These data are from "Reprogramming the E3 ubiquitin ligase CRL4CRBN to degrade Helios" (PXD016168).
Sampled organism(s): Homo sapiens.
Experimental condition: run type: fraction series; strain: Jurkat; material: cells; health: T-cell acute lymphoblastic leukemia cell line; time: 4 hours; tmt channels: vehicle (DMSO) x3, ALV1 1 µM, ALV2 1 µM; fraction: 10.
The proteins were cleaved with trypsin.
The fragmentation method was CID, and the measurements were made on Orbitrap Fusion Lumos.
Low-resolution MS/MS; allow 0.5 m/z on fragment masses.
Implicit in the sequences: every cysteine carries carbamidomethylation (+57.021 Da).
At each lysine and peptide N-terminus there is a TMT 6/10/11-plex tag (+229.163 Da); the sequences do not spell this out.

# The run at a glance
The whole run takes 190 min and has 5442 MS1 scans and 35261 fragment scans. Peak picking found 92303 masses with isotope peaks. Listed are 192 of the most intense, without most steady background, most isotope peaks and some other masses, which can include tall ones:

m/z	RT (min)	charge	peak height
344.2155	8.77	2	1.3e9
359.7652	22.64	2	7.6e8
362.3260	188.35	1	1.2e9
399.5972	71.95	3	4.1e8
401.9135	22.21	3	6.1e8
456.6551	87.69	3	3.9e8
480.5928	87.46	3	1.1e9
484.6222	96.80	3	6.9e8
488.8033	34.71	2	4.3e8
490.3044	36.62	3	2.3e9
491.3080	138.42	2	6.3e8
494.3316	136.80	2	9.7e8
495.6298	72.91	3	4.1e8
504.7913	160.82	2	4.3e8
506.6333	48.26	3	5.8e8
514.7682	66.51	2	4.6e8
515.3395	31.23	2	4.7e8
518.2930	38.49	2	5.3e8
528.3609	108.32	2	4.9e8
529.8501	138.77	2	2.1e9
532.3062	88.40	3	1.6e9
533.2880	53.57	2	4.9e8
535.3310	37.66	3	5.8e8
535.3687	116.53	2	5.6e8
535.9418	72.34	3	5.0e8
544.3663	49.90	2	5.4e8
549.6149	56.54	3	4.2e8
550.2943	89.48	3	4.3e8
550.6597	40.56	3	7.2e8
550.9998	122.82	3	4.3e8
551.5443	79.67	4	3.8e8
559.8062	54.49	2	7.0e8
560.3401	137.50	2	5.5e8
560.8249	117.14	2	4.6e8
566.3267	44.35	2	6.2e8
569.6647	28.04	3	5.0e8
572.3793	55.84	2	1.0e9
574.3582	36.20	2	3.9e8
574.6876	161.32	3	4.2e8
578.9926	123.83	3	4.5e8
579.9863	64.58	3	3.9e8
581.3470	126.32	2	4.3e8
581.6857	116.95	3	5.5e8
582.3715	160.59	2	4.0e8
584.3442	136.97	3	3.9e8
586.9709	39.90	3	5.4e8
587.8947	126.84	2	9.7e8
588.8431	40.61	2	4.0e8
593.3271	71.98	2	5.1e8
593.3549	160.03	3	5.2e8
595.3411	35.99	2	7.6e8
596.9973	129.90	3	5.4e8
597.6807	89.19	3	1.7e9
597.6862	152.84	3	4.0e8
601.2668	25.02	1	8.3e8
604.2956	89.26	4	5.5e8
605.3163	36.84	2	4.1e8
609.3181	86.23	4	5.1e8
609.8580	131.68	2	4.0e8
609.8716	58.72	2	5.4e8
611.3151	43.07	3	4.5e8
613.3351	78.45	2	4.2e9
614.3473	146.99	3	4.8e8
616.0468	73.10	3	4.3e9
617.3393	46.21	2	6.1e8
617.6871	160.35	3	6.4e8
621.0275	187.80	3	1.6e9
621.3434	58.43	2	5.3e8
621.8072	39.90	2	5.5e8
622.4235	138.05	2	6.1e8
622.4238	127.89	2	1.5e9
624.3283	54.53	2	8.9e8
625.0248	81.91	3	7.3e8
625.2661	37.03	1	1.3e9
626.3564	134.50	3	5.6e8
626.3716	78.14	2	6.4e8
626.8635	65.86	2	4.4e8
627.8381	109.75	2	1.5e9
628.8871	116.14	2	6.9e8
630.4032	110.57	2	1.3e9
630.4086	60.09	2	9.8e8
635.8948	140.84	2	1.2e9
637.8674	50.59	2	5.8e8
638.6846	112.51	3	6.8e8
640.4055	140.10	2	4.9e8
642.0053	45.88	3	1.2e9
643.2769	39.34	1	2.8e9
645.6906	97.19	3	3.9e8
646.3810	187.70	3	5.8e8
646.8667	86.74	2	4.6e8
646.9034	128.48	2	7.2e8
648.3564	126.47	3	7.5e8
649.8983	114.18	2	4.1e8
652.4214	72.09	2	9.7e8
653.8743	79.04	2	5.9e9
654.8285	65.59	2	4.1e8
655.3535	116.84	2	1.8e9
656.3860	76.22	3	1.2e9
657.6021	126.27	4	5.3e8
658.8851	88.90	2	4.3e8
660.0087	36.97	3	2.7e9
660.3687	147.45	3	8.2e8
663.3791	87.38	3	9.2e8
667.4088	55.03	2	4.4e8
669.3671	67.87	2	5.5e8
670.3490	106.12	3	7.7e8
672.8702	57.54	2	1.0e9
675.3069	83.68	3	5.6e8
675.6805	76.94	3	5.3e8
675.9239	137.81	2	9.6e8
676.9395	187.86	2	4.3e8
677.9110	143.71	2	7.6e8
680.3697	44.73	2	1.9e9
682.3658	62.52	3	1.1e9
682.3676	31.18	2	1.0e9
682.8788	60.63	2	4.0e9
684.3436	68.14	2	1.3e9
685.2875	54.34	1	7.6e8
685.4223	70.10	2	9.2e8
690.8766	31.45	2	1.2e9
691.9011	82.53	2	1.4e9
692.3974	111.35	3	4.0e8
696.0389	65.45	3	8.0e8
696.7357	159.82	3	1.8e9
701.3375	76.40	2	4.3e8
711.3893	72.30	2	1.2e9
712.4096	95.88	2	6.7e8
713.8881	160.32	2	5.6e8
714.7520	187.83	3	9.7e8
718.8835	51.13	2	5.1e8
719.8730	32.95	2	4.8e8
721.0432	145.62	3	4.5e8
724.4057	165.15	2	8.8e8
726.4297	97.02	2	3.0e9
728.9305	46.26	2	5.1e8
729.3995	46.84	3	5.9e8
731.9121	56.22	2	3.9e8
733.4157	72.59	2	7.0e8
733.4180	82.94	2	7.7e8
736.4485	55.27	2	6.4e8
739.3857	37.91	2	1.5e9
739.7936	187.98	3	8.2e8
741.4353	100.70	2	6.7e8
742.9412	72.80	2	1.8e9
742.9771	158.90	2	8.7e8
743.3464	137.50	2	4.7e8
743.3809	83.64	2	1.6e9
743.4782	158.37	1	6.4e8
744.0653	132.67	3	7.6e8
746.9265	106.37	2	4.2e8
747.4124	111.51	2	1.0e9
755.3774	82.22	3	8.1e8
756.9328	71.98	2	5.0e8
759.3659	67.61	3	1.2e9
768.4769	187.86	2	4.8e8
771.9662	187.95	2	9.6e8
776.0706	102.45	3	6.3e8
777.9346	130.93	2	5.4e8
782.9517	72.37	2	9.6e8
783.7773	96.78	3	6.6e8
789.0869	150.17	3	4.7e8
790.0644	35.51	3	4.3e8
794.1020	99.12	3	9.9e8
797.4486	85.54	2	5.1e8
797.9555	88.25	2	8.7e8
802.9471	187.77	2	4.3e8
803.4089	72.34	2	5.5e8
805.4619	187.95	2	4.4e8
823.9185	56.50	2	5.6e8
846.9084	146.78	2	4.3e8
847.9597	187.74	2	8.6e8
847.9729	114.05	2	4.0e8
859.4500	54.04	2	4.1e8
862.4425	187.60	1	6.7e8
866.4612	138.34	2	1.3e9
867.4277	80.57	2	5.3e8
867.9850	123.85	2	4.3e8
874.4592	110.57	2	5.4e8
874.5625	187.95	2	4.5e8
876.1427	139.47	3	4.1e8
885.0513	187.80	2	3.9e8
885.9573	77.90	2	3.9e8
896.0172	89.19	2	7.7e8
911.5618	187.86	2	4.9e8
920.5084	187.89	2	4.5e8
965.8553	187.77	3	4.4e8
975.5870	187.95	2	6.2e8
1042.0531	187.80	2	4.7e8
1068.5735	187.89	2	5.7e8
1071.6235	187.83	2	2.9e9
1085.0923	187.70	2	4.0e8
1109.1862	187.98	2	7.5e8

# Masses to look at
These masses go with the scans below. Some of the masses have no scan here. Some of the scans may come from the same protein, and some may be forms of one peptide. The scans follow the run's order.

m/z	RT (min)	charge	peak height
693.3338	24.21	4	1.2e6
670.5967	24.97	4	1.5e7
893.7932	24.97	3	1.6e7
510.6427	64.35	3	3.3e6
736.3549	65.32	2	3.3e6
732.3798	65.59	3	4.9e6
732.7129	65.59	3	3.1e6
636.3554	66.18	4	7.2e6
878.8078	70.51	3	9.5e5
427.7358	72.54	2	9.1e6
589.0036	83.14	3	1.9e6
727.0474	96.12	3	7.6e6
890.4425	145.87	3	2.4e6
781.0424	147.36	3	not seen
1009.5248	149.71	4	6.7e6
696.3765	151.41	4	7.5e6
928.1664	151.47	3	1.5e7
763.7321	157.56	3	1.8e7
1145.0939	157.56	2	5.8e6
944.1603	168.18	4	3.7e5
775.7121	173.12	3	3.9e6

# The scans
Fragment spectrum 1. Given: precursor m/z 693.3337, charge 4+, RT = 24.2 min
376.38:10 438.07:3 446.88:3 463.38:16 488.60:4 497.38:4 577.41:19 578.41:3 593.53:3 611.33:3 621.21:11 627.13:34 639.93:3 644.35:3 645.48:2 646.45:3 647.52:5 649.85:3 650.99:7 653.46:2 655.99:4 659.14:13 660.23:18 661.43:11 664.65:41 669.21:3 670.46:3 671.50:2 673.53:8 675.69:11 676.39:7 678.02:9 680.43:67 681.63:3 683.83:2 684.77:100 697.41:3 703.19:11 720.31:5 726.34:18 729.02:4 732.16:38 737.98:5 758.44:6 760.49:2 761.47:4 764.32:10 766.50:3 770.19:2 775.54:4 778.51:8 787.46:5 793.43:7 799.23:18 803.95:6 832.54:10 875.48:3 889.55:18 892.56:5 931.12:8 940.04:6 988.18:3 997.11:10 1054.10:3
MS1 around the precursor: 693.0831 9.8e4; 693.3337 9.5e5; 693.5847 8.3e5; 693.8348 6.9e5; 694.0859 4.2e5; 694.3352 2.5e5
Leading candidate: KMSGGS[Phospho]TMSSGGGNTNNSNSK (confidence 0.40) or KMSGGSTMS[Phospho]SGGGNTNNSNSK (confidence 0.20) or KMS[Phospho]GGSTMSSGGGNTNNSNSK (confidence 0.15) or KMSGGST[Phospho]MSSGGGNTNNSNSK (confidence 0.15)
Too few site-determining ions to place the modification firmly.
Assignments, assuming the first:
664.65 y_4
577.41 y_3
889.55 b_14 2+
660.23 b_8 2+
463.38 y_2
997.11 b_16 2+
832.54 b_13 2+
376.38 y_1
778.51 y_5
940.04 b_15 2+
803.95 b_12 2+
892.56 y_6
761.47 y_5-NH3
775.54 b_11 2+
875.48 y_6-NH3
646.45 y_4-H2O
1054.10 b_17 2+
639.93 y_11 2+
578.41 y_3 isotope
760.49 y_5-H2O

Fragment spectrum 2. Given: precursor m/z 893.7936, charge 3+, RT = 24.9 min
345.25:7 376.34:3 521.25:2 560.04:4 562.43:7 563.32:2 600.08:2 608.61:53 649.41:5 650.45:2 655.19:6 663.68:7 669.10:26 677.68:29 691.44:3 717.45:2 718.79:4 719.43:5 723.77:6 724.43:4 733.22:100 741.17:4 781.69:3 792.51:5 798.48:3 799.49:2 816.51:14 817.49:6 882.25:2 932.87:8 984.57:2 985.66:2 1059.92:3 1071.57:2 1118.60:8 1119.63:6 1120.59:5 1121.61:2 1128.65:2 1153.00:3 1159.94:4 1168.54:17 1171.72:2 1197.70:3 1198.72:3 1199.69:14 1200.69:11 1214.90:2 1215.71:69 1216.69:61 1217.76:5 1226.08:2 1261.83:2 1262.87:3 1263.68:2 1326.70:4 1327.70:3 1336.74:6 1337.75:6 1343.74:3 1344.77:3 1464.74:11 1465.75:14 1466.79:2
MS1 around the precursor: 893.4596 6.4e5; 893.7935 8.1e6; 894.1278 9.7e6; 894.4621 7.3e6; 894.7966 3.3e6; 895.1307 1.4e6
Leading candidate: DPSTSVPASGAHQPPQTTEGEK (confidence 0.99)
Assignments:
733.22 b_13 2+
1215.71 y_9
1216.69 y_9 isotope
608.61 y_9 2+
669.10 b_12 2+
1168.54 y_21 2+
816.51 b_6
1199.69 b_11
1200.69 b_11 isotope
1464.74 b_13
932.87 y_16 2+
1118.60 y_8
562.43 y_3
345.25 b_1
1337.75 b_12 isotope
1336.74 b_12
817.49 b_6 isotope
792.51 y_5
1326.70 y_10-NH3
798.48 b_6-H2O
1327.70 y_10-NH3 isotope
1343.74 y_10
781.69 b_14 2+
691.44 y_4
1197.70 y_9-H2O
376.34 y_1
1344.77 y_10 isotope
717.45 b_5
984.57 b_8
1071.57 b_9
799.49 b_6-H2O isotope
985.66 b_8 isotope
563.32 y_3 isotope
1128.65 b_10

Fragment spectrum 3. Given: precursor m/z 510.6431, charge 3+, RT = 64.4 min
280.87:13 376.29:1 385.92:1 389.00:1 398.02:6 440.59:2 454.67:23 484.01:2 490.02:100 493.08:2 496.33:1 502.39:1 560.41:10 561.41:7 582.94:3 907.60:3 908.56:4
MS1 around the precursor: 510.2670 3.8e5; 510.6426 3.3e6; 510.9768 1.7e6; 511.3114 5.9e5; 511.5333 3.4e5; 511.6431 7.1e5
Leading candidate: LAMLTPNSPK (confidence 0.40)
Assignments:
280.87 y_3 2+
560.41 y_3
376.29 y_1

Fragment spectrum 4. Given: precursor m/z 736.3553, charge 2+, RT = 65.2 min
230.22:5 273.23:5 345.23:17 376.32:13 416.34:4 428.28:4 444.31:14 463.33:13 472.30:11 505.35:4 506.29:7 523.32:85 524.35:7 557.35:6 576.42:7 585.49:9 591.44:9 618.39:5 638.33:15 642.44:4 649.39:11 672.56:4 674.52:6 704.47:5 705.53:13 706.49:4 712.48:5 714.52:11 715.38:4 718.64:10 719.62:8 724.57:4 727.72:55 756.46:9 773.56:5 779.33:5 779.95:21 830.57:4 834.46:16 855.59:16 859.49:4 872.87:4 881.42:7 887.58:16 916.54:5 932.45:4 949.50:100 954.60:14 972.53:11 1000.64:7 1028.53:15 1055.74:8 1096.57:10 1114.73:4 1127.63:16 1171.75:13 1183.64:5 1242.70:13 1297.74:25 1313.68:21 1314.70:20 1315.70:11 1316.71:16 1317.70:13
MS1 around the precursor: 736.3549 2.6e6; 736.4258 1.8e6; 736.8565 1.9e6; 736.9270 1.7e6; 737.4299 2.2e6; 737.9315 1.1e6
Leading candidate: DVFNEDFSNR (confidence 0.99)
Assignments:
949.50 b_6
523.32 y_4
727.72 p-H2O 2+
1297.74 b_9
345.23 b_1
834.46 b_5
1127.63 y_9
1028.53 y_8
638.33 y_5
444.31 b_2
705.53 b_4
376.32 y_3
1096.57 b_7
591.44 b_3
524.35 y_4 isotope
506.29 y_4-NH3
881.42 y_7
1183.64 b_8
416.34 a_2
505.35 y_4-H2O
706.49 b_4 isotope
932.45 b_6-NH3

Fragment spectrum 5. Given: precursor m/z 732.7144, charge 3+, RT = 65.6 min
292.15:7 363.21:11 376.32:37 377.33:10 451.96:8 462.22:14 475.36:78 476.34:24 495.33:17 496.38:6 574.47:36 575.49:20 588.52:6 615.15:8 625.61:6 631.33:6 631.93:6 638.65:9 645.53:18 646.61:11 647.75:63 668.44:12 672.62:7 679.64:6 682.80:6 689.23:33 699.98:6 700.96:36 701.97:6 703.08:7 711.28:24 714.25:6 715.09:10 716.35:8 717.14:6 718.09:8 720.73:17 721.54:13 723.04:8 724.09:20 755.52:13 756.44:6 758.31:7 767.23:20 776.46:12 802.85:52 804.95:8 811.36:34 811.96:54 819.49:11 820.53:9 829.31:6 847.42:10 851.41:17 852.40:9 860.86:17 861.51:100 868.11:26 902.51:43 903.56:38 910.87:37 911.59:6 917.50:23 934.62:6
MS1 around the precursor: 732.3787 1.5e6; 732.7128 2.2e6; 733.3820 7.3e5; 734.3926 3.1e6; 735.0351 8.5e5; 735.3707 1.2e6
Leading candidate: HQPYFPDM[Oxidation]DSSAVVK via the M+1 peak (confidence 0.99)
Assignments:
475.36 y_2
647.75 y_10 2+
902.51 b_5
910.87 b_14 2+
376.32 y_1
574.47 y_3
811.36 b_12 2+
689.23 b_9 2+
476.34 y_2 isotope
917.50 y_7-NH3
645.53 y_4
495.33 b_2
860.86 b_13 2+
755.52 b_4
819.49 y_6
377.33 y_1 isotope
451.96 b_5 2+
756.44 b_4 isotope
631.33 b_8 2+
934.62 y_7
496.38 b_2 isotope

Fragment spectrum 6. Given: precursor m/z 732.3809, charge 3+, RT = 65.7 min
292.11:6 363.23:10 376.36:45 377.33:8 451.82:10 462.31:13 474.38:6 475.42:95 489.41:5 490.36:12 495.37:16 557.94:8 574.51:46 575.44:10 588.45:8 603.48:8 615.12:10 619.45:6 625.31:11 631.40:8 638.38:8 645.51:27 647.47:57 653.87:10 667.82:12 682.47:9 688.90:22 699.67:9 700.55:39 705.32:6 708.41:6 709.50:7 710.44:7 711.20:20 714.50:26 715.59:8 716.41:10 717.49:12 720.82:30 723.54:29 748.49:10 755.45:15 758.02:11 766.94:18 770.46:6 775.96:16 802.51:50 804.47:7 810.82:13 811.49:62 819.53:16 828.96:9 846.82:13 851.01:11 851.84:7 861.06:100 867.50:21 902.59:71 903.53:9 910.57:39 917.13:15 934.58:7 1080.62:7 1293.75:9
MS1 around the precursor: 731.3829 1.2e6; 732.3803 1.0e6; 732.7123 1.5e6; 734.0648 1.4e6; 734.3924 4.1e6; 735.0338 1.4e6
Leading candidate: HQPYFPDM[Oxidation]DSSAVVK (confidence 0.99)
Assignments:
861.06 b_13 2+
475.42 y_2
902.59 b_5
811.49 b_12 2+
647.47 y_10 2+
802.51 y_12 2+
574.51 y_3
376.36 y_1
910.57 b_14 2+
720.82 y_11 2+
723.54 b_10-H2O 2+
645.51 y_4
714.50 y_5-H2O
688.90 b_9 2+
766.94 b_11-H2O 2+
775.96 b_11 2+
819.53 y_6
495.37 b_2
755.45 b_4
851.01 y_13 2+
575.44 y_3 isotope
451.82 b_5 2+
903.53 b_5 isotope
1293.75 y_10
631.40 b_8 2+
557.94 b_7 2+
638.38 y_10-H2O 2+
377.33 y_1 isotope
934.58 y_7

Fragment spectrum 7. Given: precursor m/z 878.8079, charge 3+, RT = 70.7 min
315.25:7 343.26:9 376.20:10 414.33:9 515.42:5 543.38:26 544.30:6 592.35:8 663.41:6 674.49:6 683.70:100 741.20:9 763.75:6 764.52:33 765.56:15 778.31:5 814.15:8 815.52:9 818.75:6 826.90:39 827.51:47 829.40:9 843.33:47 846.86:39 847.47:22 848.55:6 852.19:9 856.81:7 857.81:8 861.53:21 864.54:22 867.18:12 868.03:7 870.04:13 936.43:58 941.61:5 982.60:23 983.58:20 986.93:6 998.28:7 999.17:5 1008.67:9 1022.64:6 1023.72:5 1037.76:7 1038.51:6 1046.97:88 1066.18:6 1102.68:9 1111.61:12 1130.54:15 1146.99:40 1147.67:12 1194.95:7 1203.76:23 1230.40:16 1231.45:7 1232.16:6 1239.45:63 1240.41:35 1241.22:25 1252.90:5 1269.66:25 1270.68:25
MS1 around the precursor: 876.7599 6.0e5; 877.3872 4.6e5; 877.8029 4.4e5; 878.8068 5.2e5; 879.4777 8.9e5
Leading candidate: IAEPNLDTADKEDTASEK (confidence 0.99)
Assignments:
683.70 y_8 2+
1046.97 y_15 2+
936.43 b_13 2+
1146.99 y_17 2+
826.90 y_11 2+
764.52 y_5
543.38 b_3
1269.66 b_10
1270.68 b_10 isotope
982.60 b_7
861.53 y_6-H2O
765.56 y_5 isotope
1130.54 b_17 2+
376.20 y_1
343.26 b_1
414.33 b_2
741.20 y_9 2+ or y_16 3+
1008.67 y_7
814.15 b_11 2+
592.35 y_3
998.28 y_14 2+
315.25 a_1
1037.76 y_15-H2O 2+
663.41 y_4
544.30 b_3 isotope
515.42 a_3

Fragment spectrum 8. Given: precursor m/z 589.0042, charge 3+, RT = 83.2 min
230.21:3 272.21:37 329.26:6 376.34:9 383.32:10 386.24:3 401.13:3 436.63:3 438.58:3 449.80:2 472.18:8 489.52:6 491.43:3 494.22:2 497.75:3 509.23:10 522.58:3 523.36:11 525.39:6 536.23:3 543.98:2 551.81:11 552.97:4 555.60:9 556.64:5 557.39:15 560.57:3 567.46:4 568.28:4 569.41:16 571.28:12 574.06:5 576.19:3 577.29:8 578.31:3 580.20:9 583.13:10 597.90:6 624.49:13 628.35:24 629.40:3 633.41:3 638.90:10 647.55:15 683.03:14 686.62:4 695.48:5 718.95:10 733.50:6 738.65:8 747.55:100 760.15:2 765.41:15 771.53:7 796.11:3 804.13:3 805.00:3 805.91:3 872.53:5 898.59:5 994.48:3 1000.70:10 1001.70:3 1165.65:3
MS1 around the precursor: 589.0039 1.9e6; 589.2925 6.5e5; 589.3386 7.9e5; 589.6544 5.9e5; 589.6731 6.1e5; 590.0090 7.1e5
Leading candidate: VPVVFTQHGVAEPR (confidence 0.99)
Assignments:
747.55 b_12 2+
272.21 y_2
628.35 y_6
569.41 b_8 2+
647.55 b_10 2+
765.41 y_7
683.03 b_11 2+
624.49 b_4
571.28 y_5 or y_10 2+
718.95 y_13 2+
383.32 y_7 2+ or y_3-H2O
583.13 p-H2O 3+
1000.70 b_7
738.65 b_12-H2O 2+
472.18 y_4
771.53 b_5
525.39 b_3
329.26 b_1
597.90 b_9 2+
872.53 b_6
497.75 y_9 2+
629.40 y_6 isotope
1001.70 b_7 isotope
994.48 y_9
796.11 b_13 2+

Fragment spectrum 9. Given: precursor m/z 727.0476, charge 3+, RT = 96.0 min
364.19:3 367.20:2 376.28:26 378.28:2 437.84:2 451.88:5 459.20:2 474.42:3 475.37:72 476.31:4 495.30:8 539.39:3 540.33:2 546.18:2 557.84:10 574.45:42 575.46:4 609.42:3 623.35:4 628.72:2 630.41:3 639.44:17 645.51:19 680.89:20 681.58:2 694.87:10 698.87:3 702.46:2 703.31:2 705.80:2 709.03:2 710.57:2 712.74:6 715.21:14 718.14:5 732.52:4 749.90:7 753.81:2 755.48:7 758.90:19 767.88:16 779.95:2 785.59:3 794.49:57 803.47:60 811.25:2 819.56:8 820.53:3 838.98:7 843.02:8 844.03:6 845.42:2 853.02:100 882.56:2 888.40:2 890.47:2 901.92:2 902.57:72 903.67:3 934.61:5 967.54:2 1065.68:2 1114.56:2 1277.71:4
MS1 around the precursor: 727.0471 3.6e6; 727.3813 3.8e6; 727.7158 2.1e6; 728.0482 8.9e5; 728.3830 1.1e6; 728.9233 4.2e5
Relative to scan 6, this peptide measures about 16.00 Da lighter. The peaks in common include scan 6's b_5 2+, b_7 2+, y_1, y_2, y_3, y_4, y_6 and y_7. Moved by the same mass, divided by the ion's charge: scan 6's b_8 2+ to 623.35, b_9 2+ to 680.89, b_11 2+ to 767.88, b_12 2+ to 803.47, b_13 2+ to 853.02.
Leading candidate: HQPYFPDMDSSAVVK (confidence 0.99)
Assignments:
853.02 b_13 2+
475.37 y_2
902.57 b_14 2+ or b_5
803.47 b_12 2+
794.49 y_12 2+
574.45 y_3
376.28 y_1
680.89 b_9 2+
758.90 b_11-H2O 2+
645.51 y_4
639.44 y_10 2+
767.88 b_11 2+
557.84 b_7 2+
819.56 y_6
843.02 y_13 2+
495.30 b_2
755.48 b_4
451.88 b_5 2+
934.61 y_7
1277.71 y_10
732.52 y_5
575.46 y_3 isotope
623.35 b_8 2+
476.31 y_2 isotope
630.41 y_10-H2O 2+
820.53 y_6 isotope
378.28 b_4 2+
1114.56 b_7
1065.68 y_8

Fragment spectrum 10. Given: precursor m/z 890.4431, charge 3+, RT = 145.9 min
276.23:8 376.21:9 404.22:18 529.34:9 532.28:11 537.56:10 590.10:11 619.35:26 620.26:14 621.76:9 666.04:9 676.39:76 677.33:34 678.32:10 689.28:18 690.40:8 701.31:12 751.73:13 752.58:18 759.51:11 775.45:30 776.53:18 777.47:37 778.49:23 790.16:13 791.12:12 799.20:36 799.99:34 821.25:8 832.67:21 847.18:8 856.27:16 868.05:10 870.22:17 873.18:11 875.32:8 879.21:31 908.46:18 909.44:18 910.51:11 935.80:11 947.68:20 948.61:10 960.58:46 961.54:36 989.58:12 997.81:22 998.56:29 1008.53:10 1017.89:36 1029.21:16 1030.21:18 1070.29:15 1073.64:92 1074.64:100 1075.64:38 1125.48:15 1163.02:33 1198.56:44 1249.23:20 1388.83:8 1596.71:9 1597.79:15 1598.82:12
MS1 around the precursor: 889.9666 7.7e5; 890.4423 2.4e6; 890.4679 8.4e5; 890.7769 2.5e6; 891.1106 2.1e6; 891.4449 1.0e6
Leading candidate: GELFVGQLPSEEM[Oxidation]VMTGSQGATR (confidence 0.95)
Assignments:
1073.64 b_8
676.39 y_7 or b_4
960.58 b_7
777.47 y_8
799.20 y_15 2+
961.54 b_7 isotope
775.45 b_5
619.35 y_6
778.49 y_8 isotope
997.81 b_16 2+ or y_19 2+
776.53 b_5 isotope
908.46 y_9
404.22 y_4
620.26 y_6 isotope
532.28 y_5
1596.71 y_15
529.34 b_3
276.23 y_2

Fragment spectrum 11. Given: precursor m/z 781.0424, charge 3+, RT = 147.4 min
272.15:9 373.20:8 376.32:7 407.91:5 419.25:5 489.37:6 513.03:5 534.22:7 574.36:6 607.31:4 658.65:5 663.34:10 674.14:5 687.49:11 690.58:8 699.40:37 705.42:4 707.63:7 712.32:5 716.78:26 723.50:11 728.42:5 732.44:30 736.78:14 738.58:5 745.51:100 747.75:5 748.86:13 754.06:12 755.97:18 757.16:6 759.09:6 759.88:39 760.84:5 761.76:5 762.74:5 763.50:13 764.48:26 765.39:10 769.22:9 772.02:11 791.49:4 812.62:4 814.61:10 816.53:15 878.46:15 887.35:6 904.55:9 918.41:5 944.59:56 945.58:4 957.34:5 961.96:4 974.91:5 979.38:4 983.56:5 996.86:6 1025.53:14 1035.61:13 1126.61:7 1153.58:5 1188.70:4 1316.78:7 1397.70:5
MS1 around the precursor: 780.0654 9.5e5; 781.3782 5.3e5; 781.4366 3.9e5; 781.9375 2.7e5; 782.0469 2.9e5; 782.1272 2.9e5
Leading candidate: CLALEQPFQFSQEDM[Oxidation]PR (confidence 0.99)
Assignments:
944.59 b_6
699.40 y_11 2+
732.44 b_10 2+
878.46 y_7
816.53 b_5
1025.53 y_8
763.50 y_12 2+
1035.61 b_15 2+
687.49 b_4
723.50 b_10-H2O 2+
663.34 y_5
904.55 b_13 2+
272.15 y_2
690.58 y_11-H2O 2+
534.22 y_4
1316.78 b_9
574.36 b_3
1153.58 y_9
419.25 y_3
1397.70 y_11
961.96 b_14 2+
791.49 y_6
1188.70 b_8
945.58 b_6 isotope

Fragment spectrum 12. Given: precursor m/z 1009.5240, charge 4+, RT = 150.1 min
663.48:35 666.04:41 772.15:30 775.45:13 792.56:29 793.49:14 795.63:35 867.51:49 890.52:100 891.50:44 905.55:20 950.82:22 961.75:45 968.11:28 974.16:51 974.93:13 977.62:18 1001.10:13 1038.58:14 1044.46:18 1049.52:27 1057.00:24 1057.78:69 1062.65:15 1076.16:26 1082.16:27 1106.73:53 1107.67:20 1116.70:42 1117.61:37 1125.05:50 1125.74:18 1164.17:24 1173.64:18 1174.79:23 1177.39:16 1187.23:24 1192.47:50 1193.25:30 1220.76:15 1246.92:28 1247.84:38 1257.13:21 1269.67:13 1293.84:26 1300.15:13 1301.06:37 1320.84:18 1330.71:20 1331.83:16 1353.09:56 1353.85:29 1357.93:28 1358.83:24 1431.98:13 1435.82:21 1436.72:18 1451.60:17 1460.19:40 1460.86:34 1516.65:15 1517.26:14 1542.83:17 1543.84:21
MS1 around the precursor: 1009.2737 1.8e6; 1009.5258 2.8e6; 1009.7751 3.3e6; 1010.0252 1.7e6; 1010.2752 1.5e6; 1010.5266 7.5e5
Leading candidate: TSSVGNDILGFDSEGNVVNKPDSHGGSLEWTK via the M+1 peak (confidence 0.55) or TSSVGNDILGFDSEGNVVN[Deamidated]KPDSHGGSLEWTK (confidence 0.15) or TSSVGNDILGFDSEGN[Deamidated]VVNKPDSHGGSLEWTK (confidence 0.15)
Assignments, assuming the first:
890.52 b_7
1353.09 b_22 2+
1106.73 y_8 or y_16 2+
1192.47 y_18 2+
867.51 y_20 3+
961.75 b_17 2+
891.50 b_7 isotope
1116.70 b_9
666.04 y_10 2+
1460.19 y_23 2+
1117.61 b_9 isotope
663.48 y_3
772.15 y_12 2+
792.56 y_4
1357.93 y_21 2+
1246.92 b_20 2+
1049.52 y_7
950.82 y_13 2+
1435.82 b_12
1330.71 y_10
905.55 y_5
1173.64 b_10
1436.72 b_12 isotope
1320.84 b_11
1542.83 y_12
1331.83 y_10 isotope
1516.65 y_24 2+
793.49 y_4 isotope
1300.15 y_20 2+
775.45 b_6

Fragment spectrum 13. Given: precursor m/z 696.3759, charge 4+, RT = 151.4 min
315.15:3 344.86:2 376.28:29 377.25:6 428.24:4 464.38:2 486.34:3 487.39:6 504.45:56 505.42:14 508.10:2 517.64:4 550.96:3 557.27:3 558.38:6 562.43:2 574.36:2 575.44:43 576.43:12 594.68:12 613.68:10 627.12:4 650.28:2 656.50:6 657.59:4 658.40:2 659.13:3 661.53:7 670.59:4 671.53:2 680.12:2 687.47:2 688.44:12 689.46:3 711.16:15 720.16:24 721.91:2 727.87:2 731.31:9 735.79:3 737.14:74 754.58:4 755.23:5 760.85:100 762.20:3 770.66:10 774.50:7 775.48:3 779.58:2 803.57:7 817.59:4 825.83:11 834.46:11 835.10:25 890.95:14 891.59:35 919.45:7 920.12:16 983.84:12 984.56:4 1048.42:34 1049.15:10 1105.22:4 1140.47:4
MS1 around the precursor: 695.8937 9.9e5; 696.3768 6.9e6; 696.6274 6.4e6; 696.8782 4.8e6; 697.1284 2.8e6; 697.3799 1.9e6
Leading candidate: CSLALPHDESVTQLGQELAQK (confidence 0.99)
Assignments:
504.45 y_2
575.44 y_3
1048.42 b_17 2+
376.28 y_1
720.16 b_11 2+
711.16 b_11-H2O 2+
890.95 b_14 2+
505.42 y_2 isotope
576.43 y_3 isotope
983.84 b_16 2+
688.44 y_4
834.46 b_13 2+
825.83 b_13-H2O 2+ or b_13-NH3 2+
770.66 b_12 2+
774.50 b_5
919.45 b_15 2+
377.25 y_1 isotope
487.39 y_2-NH3
984.56 y_7-H2O
817.59 y_5
486.34 y_2-H2O
775.48 b_5 isotope
689.46 y_4 isotope
344.86 y_4 2+

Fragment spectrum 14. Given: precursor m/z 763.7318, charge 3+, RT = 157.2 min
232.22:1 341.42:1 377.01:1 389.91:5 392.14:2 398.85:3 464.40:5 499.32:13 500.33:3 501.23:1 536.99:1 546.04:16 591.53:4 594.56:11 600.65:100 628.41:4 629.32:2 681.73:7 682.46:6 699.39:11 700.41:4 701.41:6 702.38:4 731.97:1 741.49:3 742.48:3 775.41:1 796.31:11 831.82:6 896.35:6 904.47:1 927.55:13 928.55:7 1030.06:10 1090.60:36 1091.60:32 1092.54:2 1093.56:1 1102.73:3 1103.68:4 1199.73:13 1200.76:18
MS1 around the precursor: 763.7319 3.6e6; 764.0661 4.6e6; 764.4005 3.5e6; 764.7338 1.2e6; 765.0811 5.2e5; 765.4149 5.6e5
Leading candidate: DVGPTPMYPPTYLEPGIGR (confidence 0.99)
Assignments:
600.65 y_11 2+
1090.60 b_8
546.04 b_8 2+
499.32 y_5
1199.73 y_11
927.55 b_7
594.56 b_9 2+
796.31 y_14 2+ or b_6
699.39 b_5
928.55 b_7 isotope
464.40 b_7 2+
628.41 y_6
700.41 b_5 isotope
591.53 y_11-H2O 2+
500.33 y_5 isotope
741.49 y_7
1102.73 y_10
398.85 b_6 2+
629.32 y_6 isotope
232.22 y_2

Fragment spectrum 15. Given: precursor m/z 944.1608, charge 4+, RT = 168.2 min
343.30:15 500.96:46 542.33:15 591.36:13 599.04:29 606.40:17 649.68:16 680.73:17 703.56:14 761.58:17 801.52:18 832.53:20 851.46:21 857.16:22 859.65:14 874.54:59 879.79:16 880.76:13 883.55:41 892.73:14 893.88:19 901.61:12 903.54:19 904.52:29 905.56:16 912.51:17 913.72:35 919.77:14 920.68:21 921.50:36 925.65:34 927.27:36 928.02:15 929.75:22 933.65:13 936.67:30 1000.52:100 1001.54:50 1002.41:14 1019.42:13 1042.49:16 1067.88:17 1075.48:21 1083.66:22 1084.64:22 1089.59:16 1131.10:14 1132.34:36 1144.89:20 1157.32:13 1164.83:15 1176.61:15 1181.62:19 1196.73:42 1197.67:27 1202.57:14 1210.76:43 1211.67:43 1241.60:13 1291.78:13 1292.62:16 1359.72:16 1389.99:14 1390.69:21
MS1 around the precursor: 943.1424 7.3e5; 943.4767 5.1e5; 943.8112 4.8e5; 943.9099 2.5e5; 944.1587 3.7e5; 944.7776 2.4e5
Leading candidate: none found

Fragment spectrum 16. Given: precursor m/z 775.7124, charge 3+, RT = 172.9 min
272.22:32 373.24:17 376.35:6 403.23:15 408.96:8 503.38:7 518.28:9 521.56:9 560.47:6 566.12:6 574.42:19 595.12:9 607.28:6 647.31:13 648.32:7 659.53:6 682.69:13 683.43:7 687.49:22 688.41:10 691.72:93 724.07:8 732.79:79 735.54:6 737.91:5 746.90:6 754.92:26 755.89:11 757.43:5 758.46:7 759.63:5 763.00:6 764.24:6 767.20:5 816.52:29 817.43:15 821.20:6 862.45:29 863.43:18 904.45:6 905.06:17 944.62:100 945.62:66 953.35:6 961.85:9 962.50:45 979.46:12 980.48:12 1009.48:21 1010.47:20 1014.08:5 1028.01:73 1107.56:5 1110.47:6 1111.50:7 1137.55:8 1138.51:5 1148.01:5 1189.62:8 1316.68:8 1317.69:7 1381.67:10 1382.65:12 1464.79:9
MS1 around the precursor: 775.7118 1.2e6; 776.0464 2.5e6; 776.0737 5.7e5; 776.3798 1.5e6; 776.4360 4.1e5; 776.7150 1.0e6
Compared with scan 11, this peptide measures about 15.99 Da lighter. Recurring here: scan 11's b_4, b_5, b_6, b_9, b_10 2+, b_13 2+, b_14 2+ and y_2. Moved by the same mass: scan 11's y_3 to 403.23, y_4 to 518.28, y_5 to 647.31, y_7 to 862.45, y_8 to 1009.48.
Leading candidate: CLALEQPFQFSQEDMPR (confidence 0.99)
Assignments:
944.62 b_6
691.72 y_11 2+
732.79 b_10 2+
945.62 b_6 isotope
272.22 y_2
862.45 y_7
816.52 b_5
687.49 b_4
1009.48 y_8
574.42 b_3
863.43 y_7 isotope
817.43 b_5 isotope
403.23 y_3
647.31 y_5
688.41 b_4 isotope
1381.67 y_11
518.28 y_4
961.85 b_14 2+
595.12 b_8 2+
521.56 b_7 2+
1137.55 y_9
408.96 b_5 2+
1316.68 b_9
758.46 y_6-NH3
1317.69 b_9 isotope
503.38 b_2
648.32 y_5 isotope
560.47 y_9-H2O 2+
904.45 b_13 2+
767.20 b_11-H2O 2+
1138.51 y_9 isotope
757.43 y_6-H2O

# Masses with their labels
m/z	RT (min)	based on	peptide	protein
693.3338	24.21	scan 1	KMSGGS[Phospho]TMSSGGGNTNNSNSK (site uncertain)	LDB1
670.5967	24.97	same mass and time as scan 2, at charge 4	DPSTSVPASGAHQPPQTTEGEK	PPP6R1
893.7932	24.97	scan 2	DPSTSVPASGAHQPPQTTEGEK	PPP6R1
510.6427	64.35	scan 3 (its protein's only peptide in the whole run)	LAMLTPNSPK (only a guess)	CRB1, if the peptide is right (rests on one peptide)
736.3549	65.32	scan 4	DVFNEDFSNR	SENP5
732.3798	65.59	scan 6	HQPYFPDM[Oxidation]DSSAVVK	SENP5
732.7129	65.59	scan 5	HQPYFPDM[Oxidation]DSSAVVK via the M+1 peak	SENP5
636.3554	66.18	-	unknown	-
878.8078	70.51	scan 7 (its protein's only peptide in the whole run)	IAEPNLDTADKEDTASEK	EEIG2 (rests on one peptide)
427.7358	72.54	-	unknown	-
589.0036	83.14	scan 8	VPVVFTQHGVAEPR	VPS13D
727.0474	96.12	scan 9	HQPYFPDMDSSAVVK	SENP5
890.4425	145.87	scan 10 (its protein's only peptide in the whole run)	GELFVGQLPSEEM[Oxidation]VMTGSQGATR	NOC4L (rests on one peptide)
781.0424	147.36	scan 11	CLALEQPFQFSQEDM[Oxidation]PR	SENP5
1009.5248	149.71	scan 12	TSSVGNDILGFDSEGNVVNKPDSHGGSLEWTK via the M+1 peak (modification uncertain)	GTPBP1
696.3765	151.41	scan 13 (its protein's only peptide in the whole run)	CSLALPHDESVTQLGQELAQK	ZC3H7B (rests on one peptide)
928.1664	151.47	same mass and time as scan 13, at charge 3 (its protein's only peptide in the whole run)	CSLALPHDESVTQLGQELAQK	ZC3H7B (rests on one peptide)
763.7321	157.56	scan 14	DVGPTPMYPPTYLEPGIGR	LDB1
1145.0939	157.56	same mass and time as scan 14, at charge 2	DVGPTPMYPPTYLEPGIGR	LDB1
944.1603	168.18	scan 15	unknown	-
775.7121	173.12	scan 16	CLALEQPFQFSQEDMPR	SENP5

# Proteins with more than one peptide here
- Scans 1 and 14: 2 peptides of LIM domain-binding protein 1 (LDB1, Q86U70). These scans cover residues 41-59 and 300-320 of its 411 residues.
- Scans 4, 5, 6, 9, 11 and 16: 3 peptides of Sentrin-specific protease 5 (SENP5, Q96HI0). These scans cover residues 303-317, 531-540 and 723-739 of its 755 residues.